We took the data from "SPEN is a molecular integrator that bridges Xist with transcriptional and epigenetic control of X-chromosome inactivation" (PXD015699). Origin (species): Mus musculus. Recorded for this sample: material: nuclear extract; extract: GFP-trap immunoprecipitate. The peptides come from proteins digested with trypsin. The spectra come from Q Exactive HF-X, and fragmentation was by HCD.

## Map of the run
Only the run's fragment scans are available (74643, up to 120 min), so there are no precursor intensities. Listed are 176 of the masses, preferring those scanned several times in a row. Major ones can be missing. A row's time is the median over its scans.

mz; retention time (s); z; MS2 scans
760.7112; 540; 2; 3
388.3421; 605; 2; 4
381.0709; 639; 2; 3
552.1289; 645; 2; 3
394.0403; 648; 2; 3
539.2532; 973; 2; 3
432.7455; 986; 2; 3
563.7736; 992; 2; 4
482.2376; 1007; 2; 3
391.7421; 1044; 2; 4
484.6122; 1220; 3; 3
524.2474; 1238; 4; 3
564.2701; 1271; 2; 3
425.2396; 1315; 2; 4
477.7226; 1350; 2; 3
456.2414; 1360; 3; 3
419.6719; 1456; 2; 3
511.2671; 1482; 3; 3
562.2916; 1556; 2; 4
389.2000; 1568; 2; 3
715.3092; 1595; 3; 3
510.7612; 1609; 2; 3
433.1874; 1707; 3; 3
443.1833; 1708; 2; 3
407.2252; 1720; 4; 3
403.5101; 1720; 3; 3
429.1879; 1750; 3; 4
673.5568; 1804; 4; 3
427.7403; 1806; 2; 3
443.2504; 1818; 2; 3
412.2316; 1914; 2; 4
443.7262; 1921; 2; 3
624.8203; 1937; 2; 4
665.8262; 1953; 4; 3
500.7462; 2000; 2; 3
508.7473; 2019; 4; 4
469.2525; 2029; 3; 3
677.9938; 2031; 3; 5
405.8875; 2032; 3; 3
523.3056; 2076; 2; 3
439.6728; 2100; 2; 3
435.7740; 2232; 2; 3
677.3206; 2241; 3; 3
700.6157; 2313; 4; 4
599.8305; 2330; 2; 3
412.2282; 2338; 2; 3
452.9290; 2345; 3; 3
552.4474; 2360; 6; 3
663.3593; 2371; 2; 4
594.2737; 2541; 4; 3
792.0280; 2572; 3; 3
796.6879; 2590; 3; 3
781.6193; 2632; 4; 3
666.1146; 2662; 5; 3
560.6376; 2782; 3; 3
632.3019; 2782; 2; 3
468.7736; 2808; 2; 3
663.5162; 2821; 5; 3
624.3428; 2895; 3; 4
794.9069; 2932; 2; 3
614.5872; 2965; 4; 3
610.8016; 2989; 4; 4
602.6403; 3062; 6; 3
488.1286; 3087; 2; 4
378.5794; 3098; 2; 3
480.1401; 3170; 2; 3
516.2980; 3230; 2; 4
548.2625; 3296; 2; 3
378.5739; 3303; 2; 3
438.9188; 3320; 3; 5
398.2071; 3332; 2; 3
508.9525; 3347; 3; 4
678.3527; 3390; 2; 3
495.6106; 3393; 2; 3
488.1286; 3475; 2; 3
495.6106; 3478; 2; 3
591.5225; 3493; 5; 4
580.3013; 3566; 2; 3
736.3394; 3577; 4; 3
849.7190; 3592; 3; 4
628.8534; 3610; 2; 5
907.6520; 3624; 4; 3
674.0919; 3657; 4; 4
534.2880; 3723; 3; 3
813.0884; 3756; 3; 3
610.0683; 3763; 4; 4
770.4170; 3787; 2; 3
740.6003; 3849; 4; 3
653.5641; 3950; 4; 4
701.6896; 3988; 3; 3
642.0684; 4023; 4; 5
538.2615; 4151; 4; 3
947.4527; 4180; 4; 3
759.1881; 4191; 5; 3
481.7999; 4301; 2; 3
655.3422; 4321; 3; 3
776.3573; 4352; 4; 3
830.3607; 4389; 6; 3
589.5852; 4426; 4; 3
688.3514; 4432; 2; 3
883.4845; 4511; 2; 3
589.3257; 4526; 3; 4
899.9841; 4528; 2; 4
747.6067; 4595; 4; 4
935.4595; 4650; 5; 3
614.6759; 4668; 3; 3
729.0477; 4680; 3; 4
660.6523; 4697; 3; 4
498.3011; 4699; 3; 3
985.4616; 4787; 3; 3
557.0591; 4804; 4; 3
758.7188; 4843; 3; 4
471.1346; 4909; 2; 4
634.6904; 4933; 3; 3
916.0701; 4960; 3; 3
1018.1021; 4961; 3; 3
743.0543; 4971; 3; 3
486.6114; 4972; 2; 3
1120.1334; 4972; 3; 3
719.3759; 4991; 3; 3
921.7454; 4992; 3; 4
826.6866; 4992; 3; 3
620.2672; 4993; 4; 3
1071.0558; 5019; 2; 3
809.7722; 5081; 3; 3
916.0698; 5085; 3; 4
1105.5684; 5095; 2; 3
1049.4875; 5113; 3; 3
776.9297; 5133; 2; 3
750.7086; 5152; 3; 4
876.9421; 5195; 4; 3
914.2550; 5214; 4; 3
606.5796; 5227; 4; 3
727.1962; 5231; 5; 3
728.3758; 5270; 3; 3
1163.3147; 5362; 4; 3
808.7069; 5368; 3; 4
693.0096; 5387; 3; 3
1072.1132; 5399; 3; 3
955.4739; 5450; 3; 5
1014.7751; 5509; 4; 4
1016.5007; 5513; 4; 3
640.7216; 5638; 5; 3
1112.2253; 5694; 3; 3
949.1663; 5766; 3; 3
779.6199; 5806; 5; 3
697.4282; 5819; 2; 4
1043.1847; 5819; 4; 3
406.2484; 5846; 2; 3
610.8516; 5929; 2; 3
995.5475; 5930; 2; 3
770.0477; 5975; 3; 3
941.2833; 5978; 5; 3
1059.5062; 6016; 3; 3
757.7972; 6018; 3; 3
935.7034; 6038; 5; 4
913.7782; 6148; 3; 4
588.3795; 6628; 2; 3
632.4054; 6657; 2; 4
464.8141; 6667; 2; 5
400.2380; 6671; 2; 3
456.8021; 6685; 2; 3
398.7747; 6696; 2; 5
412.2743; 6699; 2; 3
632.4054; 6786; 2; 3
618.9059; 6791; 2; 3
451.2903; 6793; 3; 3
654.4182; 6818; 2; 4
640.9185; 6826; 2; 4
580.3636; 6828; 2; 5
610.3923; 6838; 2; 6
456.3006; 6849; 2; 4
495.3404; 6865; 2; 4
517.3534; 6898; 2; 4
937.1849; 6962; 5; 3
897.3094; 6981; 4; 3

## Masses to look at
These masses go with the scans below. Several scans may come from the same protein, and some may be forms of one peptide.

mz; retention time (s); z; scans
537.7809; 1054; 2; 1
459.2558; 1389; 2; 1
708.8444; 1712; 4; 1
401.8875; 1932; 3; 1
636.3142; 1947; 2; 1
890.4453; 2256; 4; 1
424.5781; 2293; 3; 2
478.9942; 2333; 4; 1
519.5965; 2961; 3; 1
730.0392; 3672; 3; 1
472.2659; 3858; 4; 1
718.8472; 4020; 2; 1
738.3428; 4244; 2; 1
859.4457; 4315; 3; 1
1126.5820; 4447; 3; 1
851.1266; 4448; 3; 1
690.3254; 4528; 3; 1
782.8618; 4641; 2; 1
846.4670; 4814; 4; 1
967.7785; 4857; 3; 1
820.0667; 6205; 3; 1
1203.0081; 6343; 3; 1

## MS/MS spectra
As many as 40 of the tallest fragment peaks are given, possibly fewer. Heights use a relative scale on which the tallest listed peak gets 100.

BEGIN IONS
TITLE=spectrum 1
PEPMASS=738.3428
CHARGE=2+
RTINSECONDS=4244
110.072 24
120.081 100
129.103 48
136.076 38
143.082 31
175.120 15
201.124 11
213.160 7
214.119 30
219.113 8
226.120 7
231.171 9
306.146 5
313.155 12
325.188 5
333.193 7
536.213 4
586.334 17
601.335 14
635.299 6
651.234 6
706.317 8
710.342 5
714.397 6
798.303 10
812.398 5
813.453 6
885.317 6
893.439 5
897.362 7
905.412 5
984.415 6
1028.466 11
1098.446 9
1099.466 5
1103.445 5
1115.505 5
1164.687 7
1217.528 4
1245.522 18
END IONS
Top hit: AAAFSPADHDDFVI
Reliability: very likely
Interpreted peaks:
110.072 → H immonium
120.081 → F immonium
143.082 → b2+
213.160 → y2-H2O+
214.119 → b3+
219.113 → internal AF
231.171 → y2+
306.146 → internal AFS
536.213 → internal PADHD
651.234 → internal PADHDD
1028.466 → y9+
1098.446 → b11+
1115.505 → y10+
1217.528 → a12+
1245.522 → b12+

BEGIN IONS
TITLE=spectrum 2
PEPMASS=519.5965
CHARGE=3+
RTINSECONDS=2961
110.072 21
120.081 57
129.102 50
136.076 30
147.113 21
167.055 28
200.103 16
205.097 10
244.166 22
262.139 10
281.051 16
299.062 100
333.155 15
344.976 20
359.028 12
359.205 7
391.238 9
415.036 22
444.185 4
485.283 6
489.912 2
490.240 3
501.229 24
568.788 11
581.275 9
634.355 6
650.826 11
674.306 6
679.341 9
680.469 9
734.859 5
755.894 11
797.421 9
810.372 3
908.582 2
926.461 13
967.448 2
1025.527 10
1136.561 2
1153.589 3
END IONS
Top hit: AQGFQVEYKDFPK
Reliability: near certain
Interpreted peaks:
120.081 → F immonium
129.102 → y1-H2O+
136.076 → Y immonium
147.113 → y1+
200.103 → b2+
244.166 → y2+
333.155 → internal QGF
391.238 → y3+
568.788 → y9-NH3++
634.355 → y5+
650.826 → y10++
679.341 → y11++
734.859 → y12-NH3++
797.421 → y6+
926.461 → y7+
1025.527 → y8+
1136.561 → y9-NH3+
1153.589 → y9+

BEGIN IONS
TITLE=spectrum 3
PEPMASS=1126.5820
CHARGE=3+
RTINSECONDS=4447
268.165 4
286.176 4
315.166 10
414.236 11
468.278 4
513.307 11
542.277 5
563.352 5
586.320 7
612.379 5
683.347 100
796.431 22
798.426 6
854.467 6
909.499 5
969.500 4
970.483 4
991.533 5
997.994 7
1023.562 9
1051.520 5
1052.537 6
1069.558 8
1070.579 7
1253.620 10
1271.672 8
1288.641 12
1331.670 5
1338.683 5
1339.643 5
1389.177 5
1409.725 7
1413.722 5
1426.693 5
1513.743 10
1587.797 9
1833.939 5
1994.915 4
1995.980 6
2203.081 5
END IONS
Top hit: SNIVVVNQSQPQSTVTNTAGESLNIIPGPQER
Reliability: very likely
Interpreted peaks:
268.165 → internal IPG
315.166 → b3+
414.236 → b4+
513.307 → b5+
612.379 → b6+
683.347 → y6+
796.431 → y7+
854.467 → b8+
909.499 → y8+
1023.562 → y9+
1052.537 → b10-NH3+
1069.558 → b10+
1253.620 → y24-H2O++
1409.725 → y13+

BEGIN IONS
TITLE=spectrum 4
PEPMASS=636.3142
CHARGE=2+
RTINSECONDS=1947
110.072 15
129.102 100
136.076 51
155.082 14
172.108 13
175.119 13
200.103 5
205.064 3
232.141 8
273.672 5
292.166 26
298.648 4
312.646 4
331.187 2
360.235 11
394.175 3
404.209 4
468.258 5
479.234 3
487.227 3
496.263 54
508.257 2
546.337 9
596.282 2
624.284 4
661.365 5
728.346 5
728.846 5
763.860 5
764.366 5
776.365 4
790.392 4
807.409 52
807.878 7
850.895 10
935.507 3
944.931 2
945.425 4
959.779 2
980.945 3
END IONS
Top hit: (ac)-MYKPVDPHSR
Reliability: very likely
Interpreted peaks:
110.072 → H immonium
136.076 → Y immonium
175.119 → y1+
292.166 → internal YK
404.209 → y7++
468.258 → y8++
479.234 → y4-NH3+
496.263 → y4+
776.365 → b6+
790.392 → y7-NH3+
807.409 → y7+
935.507 → y8+

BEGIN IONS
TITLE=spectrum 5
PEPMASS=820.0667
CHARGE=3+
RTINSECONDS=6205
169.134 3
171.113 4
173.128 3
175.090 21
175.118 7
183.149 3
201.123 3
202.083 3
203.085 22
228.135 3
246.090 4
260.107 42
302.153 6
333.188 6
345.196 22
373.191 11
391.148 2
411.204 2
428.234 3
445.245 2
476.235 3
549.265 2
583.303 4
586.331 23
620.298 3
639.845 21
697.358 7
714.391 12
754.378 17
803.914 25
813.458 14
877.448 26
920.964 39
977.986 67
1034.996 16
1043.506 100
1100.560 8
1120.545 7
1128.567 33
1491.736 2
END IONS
Top hit: AMGIMNSFVNDIFERIASEASR
Reliability: near certain
Interpreted peaks:
171.113 → internal GI
175.090 → a2+
175.118 → y1+
202.083 → internal NS
203.085 → b2+
246.090 → internal MN
260.107 → b3+
302.153 → internal MGI
333.188 → y3+
345.196 → a4+
373.191 → b4+
445.245 → y8++
549.265 → y5+
583.303 → y10++
620.298 → y6+
639.845 → y11++
697.358 → y12++
754.378 → y13++
803.914 → y14++
877.448 → y15++
920.964 → y16++
977.986 → y17++
1034.996 → y18-NH3++
1043.506 → y18++
1128.567 → y20++

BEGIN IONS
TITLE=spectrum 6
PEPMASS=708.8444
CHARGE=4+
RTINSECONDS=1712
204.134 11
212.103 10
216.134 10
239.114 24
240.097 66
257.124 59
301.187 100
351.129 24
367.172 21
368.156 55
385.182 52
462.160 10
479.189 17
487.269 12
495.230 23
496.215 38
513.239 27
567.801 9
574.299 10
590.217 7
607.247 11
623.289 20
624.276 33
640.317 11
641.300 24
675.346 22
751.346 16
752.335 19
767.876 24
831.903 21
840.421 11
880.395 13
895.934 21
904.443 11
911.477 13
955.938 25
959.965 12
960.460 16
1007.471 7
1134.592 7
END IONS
Top hit: QQQQQQQQQQQQQQQHVTSWPGK
Reliability: near certain
Interpreted peaks:
204.134 → y2+
239.114 → b2-H2O+
240.097 → b2-NH3+
257.124 → b2+
301.187 → y3+
367.172 → b3-H2O+
368.156 → b3-NH3+
385.182 → b3+
487.269 → y4+
495.230 → b4-H2O+
496.215 → b4-NH3+
513.239 → b4+
574.299 → y5+
623.289 → b5-H2O+
624.276 → b5-NH3+
641.300 → b5+
675.346 → y6+
751.346 → b6-H2O+
752.335 → b6-NH3+
767.876 → y13-NH3++
831.903 → y14-NH3++
840.421 → y14++
880.395 → b7-NH3+
895.934 → y15-NH3++
904.443 → y15++
911.477 → y8+
959.965 → y16-NH3++
960.460 → y16-NH3++ isotope
1007.471 → b8-H2O+

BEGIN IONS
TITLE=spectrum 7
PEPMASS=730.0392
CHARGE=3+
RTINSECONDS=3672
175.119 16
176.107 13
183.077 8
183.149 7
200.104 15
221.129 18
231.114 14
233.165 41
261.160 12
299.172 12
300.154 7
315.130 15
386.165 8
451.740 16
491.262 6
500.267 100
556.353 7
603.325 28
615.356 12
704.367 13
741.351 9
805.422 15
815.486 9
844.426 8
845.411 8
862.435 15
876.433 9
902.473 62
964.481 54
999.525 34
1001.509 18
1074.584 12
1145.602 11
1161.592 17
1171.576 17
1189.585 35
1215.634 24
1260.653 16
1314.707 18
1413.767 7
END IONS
Top hit: IFPDRLSGDTSPPTTPSFPR
Reliability: very likely
Interpreted peaks:
175.119 → y1+
233.165 → a2+
261.160 → b2+
300.154 → internal PTT
451.740 → y8++
491.262 → y9-H2O++
500.267 → y9++
603.325 → y5+
704.367 → y6+
805.422 → y7+
876.433 → b17-H2O++
902.473 → y8+
964.481 → y18++
999.525 → y9+
1001.509 → b9+
1161.592 → a11+
1171.576 → b11-H2O+
1189.585 → b11+

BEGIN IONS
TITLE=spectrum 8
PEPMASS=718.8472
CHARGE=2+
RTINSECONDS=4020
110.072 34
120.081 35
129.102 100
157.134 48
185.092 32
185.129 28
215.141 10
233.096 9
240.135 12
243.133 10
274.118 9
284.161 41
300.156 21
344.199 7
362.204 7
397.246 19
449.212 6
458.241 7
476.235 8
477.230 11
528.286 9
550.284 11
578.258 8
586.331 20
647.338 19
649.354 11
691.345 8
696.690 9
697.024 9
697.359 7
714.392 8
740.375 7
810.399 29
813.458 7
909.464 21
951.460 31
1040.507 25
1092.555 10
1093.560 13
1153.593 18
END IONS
Top hit: LADWPYIEQCAK
Reliability: near certain
Interpreted peaks:
129.102 → y1-H2O+
157.134 → a2+
185.129 → b2+
300.156 → b3+
476.235 → y8++
578.258 → y5+
691.345 → y6+
951.460 → y8+

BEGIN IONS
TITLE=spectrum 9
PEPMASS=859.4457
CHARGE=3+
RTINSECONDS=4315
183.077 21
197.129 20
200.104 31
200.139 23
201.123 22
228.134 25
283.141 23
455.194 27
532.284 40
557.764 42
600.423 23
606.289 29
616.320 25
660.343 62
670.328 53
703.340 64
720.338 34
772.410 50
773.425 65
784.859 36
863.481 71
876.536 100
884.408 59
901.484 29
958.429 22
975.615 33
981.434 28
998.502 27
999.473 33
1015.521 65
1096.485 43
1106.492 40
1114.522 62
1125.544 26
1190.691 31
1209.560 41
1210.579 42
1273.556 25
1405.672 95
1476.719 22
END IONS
Top hit: EAEEENLNKSEISQVFEIALKR
Reliability: toss-up
Interpreted peaks:
183.077 → b2-H2O+
200.139 → y3-NH3++
600.423 → y5+
876.536 → y7+
975.615 → y8+
1190.691 → y10+
1273.556 → b11+

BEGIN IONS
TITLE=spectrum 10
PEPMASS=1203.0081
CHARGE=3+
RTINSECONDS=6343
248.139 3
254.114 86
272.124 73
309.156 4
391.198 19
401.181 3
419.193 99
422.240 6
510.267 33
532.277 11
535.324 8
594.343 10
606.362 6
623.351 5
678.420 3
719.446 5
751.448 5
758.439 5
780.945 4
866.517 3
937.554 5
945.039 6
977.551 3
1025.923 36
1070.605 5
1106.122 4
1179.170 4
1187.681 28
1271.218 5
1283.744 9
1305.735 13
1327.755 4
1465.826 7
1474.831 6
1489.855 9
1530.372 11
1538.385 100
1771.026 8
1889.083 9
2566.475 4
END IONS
Top hit: (ac)-TQFLPPNLLALFAPRDPIPYLPPLEKLPHEK
Reliability: very likely
Interpreted peaks:
254.114 → b2-H2O+
272.124 → b2+
309.156 → internal PPN
391.198 → a3+
401.181 → b3-H2O+
419.193 → b3+
422.240 → internal LPPN
510.267 → y4+
532.277 → b4+
535.324 → internal PPNLL
594.343 → y10++
606.362 → internal PPNLLA
623.351 → y5+
678.420 → internal PPLEKL
751.448 → y6+
780.945 → y13++
1179.170 → y20++
1187.681 → y10+
1271.218 → y22++
1283.744 → y11-NH3+
1327.755 → y23++
1489.855 → y26++
1538.385 → y27++
1771.026 → y15+

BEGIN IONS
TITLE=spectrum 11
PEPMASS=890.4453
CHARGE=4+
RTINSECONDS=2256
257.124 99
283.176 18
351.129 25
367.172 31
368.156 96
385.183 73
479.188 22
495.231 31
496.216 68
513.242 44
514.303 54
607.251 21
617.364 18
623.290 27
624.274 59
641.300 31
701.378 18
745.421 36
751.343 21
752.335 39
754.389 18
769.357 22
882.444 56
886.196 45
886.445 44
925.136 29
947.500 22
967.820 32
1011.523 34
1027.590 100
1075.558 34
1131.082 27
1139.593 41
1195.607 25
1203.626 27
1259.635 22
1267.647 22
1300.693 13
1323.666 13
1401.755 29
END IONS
Against scan 6, this peptide measures about 726.40 Da heavier. Shared peaks include that scan's b2+, b3+, b4+ and b5+. Shifted by that mass, divided by the ion's charge: that scan's y3+ to 1027.590 (y9+ here), y5+ to 1300.693 (y11+ here), y6+ to 1401.755 (y12+ here), y14++ to 1203.626 (y20++ here), y15++ to 1267.647 (y21++ here).
Top hit: QQQQQQQQQQQQQQQHVTSWPGKQVETLR
Reliability: near certain
Interpreted peaks:
257.124 → b2+
283.176 → internal PGK
367.172 → b3-H2O+
368.156 → b3-NH3+
385.183 → b3+
495.231 → b4-H2O+
496.216 → b4-NH3+
513.242 → b4+
514.303 → y9++
617.364 → y5+
623.290 → b5-H2O+
624.274 → b5-NH3+
641.300 → b5+
701.378 → y12++
745.421 → y6+
751.343 → b6-H2O+
752.335 → b6-NH3+
769.357 → b6+
947.500 → y16++
1011.523 → y17++
1027.590 → y9+
1075.558 → y18++
1131.082 → y19-NH3++
1139.593 → y19++
1203.626 → y20++
1267.647 → y21++
1300.693 → y11+
1401.755 → y12+

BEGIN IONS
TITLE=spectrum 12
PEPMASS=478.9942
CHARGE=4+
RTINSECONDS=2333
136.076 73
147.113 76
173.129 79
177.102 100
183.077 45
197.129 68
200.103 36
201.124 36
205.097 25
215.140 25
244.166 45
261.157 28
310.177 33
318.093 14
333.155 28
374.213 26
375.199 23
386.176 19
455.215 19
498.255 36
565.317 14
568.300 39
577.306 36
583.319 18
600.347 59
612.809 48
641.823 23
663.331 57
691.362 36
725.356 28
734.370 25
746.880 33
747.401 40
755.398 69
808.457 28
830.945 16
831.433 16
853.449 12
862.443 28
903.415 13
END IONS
Relative to scan 2, this peptide measures about 356.18 Da heavier. The peaks in common include scan 2's b2+ and y1+. Shifted by that mass: that scan's y2+ to 600.347 (y5+ here).
Top hit: AQGFQVEYKDFPKNNK
Reliability: near certain
Interpreted peaks:
136.076 → Y immonium
147.113 → y1+
177.102 → internal GF-CO
183.077 → b2-NH3+
200.103 → b2+
205.097 → internal GF
261.157 → y2+
333.155 → internal QGF
374.213 → y6++
375.199 → y3+
568.300 → y9-H2O++
577.306 → y9++
583.319 → y5-NH3+
600.347 → y5+
641.823 → y10++
691.362 → y11++
746.880 → y12-NH3++
755.398 → y12++
862.443 → y7+

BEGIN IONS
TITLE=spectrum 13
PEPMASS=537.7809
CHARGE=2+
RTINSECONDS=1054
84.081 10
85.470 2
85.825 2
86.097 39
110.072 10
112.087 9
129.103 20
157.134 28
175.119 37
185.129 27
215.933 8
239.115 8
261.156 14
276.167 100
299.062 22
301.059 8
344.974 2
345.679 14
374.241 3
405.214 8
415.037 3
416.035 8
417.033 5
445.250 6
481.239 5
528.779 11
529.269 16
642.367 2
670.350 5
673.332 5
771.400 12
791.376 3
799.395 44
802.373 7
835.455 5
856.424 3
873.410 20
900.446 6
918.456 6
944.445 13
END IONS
Top hit: LAAEREETR
Reliability: near certain
Interpreted peaks:
86.097 → L/I immonium
112.087 → R-NH3 immonium
157.134 → a2+
175.119 → y1+
185.129 → b2+
276.167 → y2+
345.679 → y5++
405.214 → y3+
481.239 → y8++
528.779 → precursor-H2O++
529.269 → precursor-NH3++
670.350 → b6+
673.332 → y5-NH3+
771.400 → a7+
799.395 → b7+
802.373 → y6-NH3+
873.410 → y7-NH3+
900.446 → b8+
944.445 → y8-NH3+

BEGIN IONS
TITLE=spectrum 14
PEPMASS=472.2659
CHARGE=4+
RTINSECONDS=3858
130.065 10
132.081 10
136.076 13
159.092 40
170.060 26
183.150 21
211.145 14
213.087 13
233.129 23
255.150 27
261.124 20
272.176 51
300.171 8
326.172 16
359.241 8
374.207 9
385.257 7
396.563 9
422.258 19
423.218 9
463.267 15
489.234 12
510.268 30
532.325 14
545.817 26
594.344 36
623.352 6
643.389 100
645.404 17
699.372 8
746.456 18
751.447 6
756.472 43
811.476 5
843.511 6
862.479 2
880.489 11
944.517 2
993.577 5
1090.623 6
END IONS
Compared with scan 10, this peptide measures about 1720.97 Da lighter. Shared peaks include that scan's y4+, y5+, y6+ and y10++.
Top hit: DPIPYLPPLEKLPHEK
Reliability: near certain
Interpreted peaks:
136.076 → Y immonium
213.087 → b2+
326.172 → b3+
374.207 → internal IPY
396.563 → y10+++
510.268 → y4+
545.817 → y9++
594.344 → y10++
623.352 → y5+
699.372 → b6+
751.447 → y6+
862.479 → y7-H2O+
880.489 → y7+
993.577 → y8+
1090.623 → y9+

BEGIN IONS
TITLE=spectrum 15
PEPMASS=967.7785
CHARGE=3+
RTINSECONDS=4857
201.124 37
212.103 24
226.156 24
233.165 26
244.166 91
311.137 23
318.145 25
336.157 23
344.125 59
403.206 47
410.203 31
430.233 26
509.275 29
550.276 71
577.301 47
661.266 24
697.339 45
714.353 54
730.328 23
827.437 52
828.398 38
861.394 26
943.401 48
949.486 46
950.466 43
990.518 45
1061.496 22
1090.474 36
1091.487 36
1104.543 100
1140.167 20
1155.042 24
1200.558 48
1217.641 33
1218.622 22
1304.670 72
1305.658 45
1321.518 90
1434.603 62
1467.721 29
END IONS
Top hit: TSFAWHTEDMDLYSINYLHFGEPK
Reliability: near certain
Interpreted peaks:
201.124 → internal SI
226.156 → y2-H2O+
244.166 → y2+
318.145 → b3-H2O+
336.157 → b3+
430.233 → y4+
577.301 → y5+
661.266 → b11++
697.339 → y6-NH3+
714.353 → y6+
730.328 → b6+
827.437 → y7+
990.518 → y8+
1104.543 → y9+
1155.042 → y19++
1217.641 → y10+
1304.670 → y11+
1321.518 → b11+
1434.603 → b12+
1467.721 → y12+

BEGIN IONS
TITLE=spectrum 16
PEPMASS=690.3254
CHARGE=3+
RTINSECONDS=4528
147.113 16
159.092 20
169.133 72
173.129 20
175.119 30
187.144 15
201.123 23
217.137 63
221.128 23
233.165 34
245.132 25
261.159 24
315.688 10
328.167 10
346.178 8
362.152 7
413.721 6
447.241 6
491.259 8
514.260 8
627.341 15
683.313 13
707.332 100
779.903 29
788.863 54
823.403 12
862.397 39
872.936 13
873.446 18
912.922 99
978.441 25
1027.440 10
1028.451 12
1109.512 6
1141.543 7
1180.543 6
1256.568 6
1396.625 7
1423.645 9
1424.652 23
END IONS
Top hit: IMTFYPTMEEFRNFSR
Reliability: very likely
Interpreted peaks:
175.119 → y1+
217.137 → a2+
245.132 → b2+
328.167 → b3-H2O+
346.178 → b3+
413.721 → y6++
707.332 → y11++
788.863 → y12++
862.397 → y13++
912.922 → y14++
978.441 → y15++
1396.625 → y11-NH3+

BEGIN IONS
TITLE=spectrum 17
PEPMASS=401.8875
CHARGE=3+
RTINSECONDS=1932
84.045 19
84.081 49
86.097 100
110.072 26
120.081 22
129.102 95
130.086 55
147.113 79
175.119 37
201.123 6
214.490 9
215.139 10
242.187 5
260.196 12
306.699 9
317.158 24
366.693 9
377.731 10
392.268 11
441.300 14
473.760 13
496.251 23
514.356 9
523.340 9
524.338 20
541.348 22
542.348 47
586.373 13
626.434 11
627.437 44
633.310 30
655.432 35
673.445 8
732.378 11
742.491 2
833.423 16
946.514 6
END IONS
Top hit: TGVLTVHSYAR
Reliability: near certain
Interpreted peaks:
86.097 → L/I immonium
110.072 → H immonium
175.119 → y1+
317.158 → y5++
366.693 → y6++
473.760 → y8++
496.251 → y4+
633.310 → y5+
732.378 → y6+
833.423 → y7+
946.514 → y8+

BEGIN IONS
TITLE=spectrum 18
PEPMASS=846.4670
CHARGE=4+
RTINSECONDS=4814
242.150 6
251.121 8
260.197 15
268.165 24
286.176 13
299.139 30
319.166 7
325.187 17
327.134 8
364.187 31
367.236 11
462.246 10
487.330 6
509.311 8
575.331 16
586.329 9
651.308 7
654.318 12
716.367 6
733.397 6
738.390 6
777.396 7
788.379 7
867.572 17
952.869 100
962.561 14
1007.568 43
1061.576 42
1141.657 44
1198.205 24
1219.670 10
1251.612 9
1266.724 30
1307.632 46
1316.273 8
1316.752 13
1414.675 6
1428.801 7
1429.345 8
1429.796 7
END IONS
Top hit: TVYYPQVHLGTISGAGMVRPTSVTPGLLQVLK
Reliability: very likely
Interpreted peaks:
242.150 → internal LQ
260.197 → y2+
268.165 → internal PGL
299.139 → internal YY-CO
325.187 → internal PQV
327.134 → internal YY
364.187 → b3+
462.246 → internal PQVH
487.330 → y4+
509.311 → internal PGLLQ
575.331 → internal PQVHL
867.572 → y8+
952.869 → y28+++
962.561 → y19++
1061.576 → y30+++
1141.657 → y23++
1198.205 → y24++
1266.724 → y25++
1316.273 → y26++
1428.801 → y28++

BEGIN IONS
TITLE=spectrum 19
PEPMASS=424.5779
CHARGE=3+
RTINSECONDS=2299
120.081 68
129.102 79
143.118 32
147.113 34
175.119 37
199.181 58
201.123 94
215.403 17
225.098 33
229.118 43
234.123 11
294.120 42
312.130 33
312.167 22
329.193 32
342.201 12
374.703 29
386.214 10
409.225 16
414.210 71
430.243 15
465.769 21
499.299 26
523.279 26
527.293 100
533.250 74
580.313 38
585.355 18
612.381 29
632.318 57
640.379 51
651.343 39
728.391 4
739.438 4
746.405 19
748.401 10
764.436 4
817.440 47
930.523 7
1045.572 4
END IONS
Top hit: LLDIAEKENVK
Reliability: near certain
Interpreted peaks:
129.102 → y1-H2O+
147.113 → y1+
199.181 → a2+
342.201 → b3+
409.225 → y7++
465.769 → y8++
523.279 → y9++
728.391 → y6-H2O+
746.405 → y6+
817.440 → y7+
930.523 → y8+

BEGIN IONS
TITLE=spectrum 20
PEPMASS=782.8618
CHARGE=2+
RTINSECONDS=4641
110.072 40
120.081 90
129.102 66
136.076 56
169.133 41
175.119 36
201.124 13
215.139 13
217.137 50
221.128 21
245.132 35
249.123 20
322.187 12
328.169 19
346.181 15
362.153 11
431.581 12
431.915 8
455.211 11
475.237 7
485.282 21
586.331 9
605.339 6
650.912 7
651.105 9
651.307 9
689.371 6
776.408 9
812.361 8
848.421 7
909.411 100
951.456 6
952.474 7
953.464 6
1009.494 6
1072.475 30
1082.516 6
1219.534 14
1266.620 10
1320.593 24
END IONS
Compared with scan 16, the neutral mass is about 504.25 Da lighter. The peaks in common include scan 16's b2+, b3+ and y1+. Moved by the same mass, divided by the ion's charge: scan 16's y11++ to 455.211 (y7++ here).
Top hit: IMTFYPTMEEFR
Reliability: near certain
Interpreted peaks:
120.081 → F immonium
136.076 → Y immonium
175.119 → y1+
217.137 → a2+
221.128 → internal TF-CO
245.132 → b2+
249.123 → internal TF
322.187 → y2+
328.169 → b3-H2O+
346.181 → b3+
455.211 → y7++
475.237 → b4-H2O+
812.361 → y6+
909.411 → y7+
1072.475 → y8+
1219.534 → y9+
1320.593 → y10+

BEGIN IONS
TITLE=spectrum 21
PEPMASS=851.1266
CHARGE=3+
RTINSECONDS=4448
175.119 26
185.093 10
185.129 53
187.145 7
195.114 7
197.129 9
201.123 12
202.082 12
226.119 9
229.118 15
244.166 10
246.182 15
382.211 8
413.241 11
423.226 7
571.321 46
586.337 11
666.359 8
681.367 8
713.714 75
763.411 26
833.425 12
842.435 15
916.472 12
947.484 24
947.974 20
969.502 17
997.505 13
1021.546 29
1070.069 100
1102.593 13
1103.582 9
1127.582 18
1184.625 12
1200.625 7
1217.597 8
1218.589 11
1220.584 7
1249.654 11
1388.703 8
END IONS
Top hit: ALLDPPLDLNSDRSTSVSPVVEVK
Reliability: very likely
Interpreted peaks:
185.129 → b2+
246.182 → y2+
413.241 → b4+
423.226 → internal LDPP
916.472 → y17++
1021.546 → y19++
1070.069 → y20++
1127.582 → y21++

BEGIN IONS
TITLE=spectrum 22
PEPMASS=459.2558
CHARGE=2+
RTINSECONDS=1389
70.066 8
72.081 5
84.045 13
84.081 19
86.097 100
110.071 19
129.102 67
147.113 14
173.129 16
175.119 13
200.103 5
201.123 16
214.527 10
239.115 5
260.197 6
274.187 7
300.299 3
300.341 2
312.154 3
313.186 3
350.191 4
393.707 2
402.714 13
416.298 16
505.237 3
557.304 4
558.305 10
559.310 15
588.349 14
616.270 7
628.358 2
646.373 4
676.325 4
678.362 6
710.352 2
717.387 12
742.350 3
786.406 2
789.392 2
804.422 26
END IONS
Top hit: ISEGDLRK
Reliability: very likely
Interpreted peaks:
84.045 → E-H2O immonium
84.081 → K-NH3 immonium
86.097 → L/I immonium
129.102 → y1-H2O+
147.113 → y1+
173.129 → a2+
201.123 → b2+
312.154 → b3-H2O+
350.191 → y6-H2O++
393.707 → y7-H2O++
402.714 → y7++
416.298 → y3+
588.349 → y5+
717.387 → y6+
786.406 → y7-H2O+
804.422 → y7+

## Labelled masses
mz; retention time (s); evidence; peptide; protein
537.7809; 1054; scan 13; LAAEREETR; Dgcr8
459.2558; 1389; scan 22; ISEGDLRK; Rfc4
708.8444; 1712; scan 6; QQQQQQQQQQQQQQQHVTSWPGK; Vezf1
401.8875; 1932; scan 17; TGVLTVHSYAR; Kdm4a
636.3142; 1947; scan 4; (ac)-MYKPVDPHSR; Stau1
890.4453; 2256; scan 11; QQQQQQQQQQQQQQQHVTSWPGKQVETLR; Vezf1
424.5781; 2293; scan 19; LLDIAEKENVK; Rfc4
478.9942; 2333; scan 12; AQGFQVEYKDFPKNNK; Stau1
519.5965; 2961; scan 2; AQGFQVEYKDFPK; Stau1
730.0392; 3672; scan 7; IFPDRLSGDTSPPTTPSFPR; L3mbtl3
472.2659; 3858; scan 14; DPIPYLPPLEKLPHEK; Snrnp70
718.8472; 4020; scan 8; LADWPYIEQCAK; Dus3l
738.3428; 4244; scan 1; AAAFSPADHDDFVI; Sh3bp4
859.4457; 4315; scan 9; EAEEENLNKSEISQVFEIALKR (uncertain); Stau1, if the peptide is right
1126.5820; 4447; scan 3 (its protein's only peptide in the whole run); SNIVVVNQSQPQSTVTNTAGESLNIIPGPQER; Npat (rests on one peptide)
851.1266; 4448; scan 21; ALLDPPLDLNSDRSTSVSPVVEVK; Sh3bp4
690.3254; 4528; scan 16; IMTFYPTMEEFRNFSR; Kdm4a
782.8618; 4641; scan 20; IMTFYPTMEEFR; Kdm4a
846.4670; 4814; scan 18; TVYYPQVHLGTISGAGMVRPTSVTPGLLQVLK; Slc25a33
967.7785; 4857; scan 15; TSFAWHTEDMDLYSINYLHFGEPK; Kdm4a
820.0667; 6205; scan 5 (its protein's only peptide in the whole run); AMGIMNSFVNDIFERIASEASR; H2bc7 (or a close relative) (rests on one peptide)
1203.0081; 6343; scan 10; (ac)-TQFLPPNLLALFAPRDPIPYLPPLEKLPHEK; Snrnp70

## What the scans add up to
- Scans 1 and 21: 2 peptides of SH3 domain-binding protein 4 (Sh3bp4, Q921I6). These scans cover residues 357-380 and 949-962 of its 962 residues.
- Scans 2, 4 and 12: 3 peptides of Double-stranded RNA-binding protein Staufen homolog 1 (Stau1, Q9Z108). These scans cover residues 1-10 and 409-424 of its 487 residues. Scan 9 may belong here too.
- Scans 6 and 11: 2 peptides of Vascular endothelial zinc finger 1 (Vezf1, Q9Z162). These scans cover residues 337-365 of its 518 residues.
- Scans 10 and 14: 2 peptides of U1 small nuclear ribonucleoprotein 70 kDa (Snrnp70, Q62376). These scans cover residues 2-32 of its 448 residues.
- Scans 15, 16, 17 and 20: 4 peptides of Lysine-specific demethylase 4A (Kdm4a, Q8BW72). These scans cover residues 14-29, 183-206 and 539-549 of its 1064 residues.
- Scans 19 and 22: 2 peptides of Replication factor C subunit 4 (Rfc4, Q99J62). These scans cover residues 211-221 and 233-240 of its 364 residues.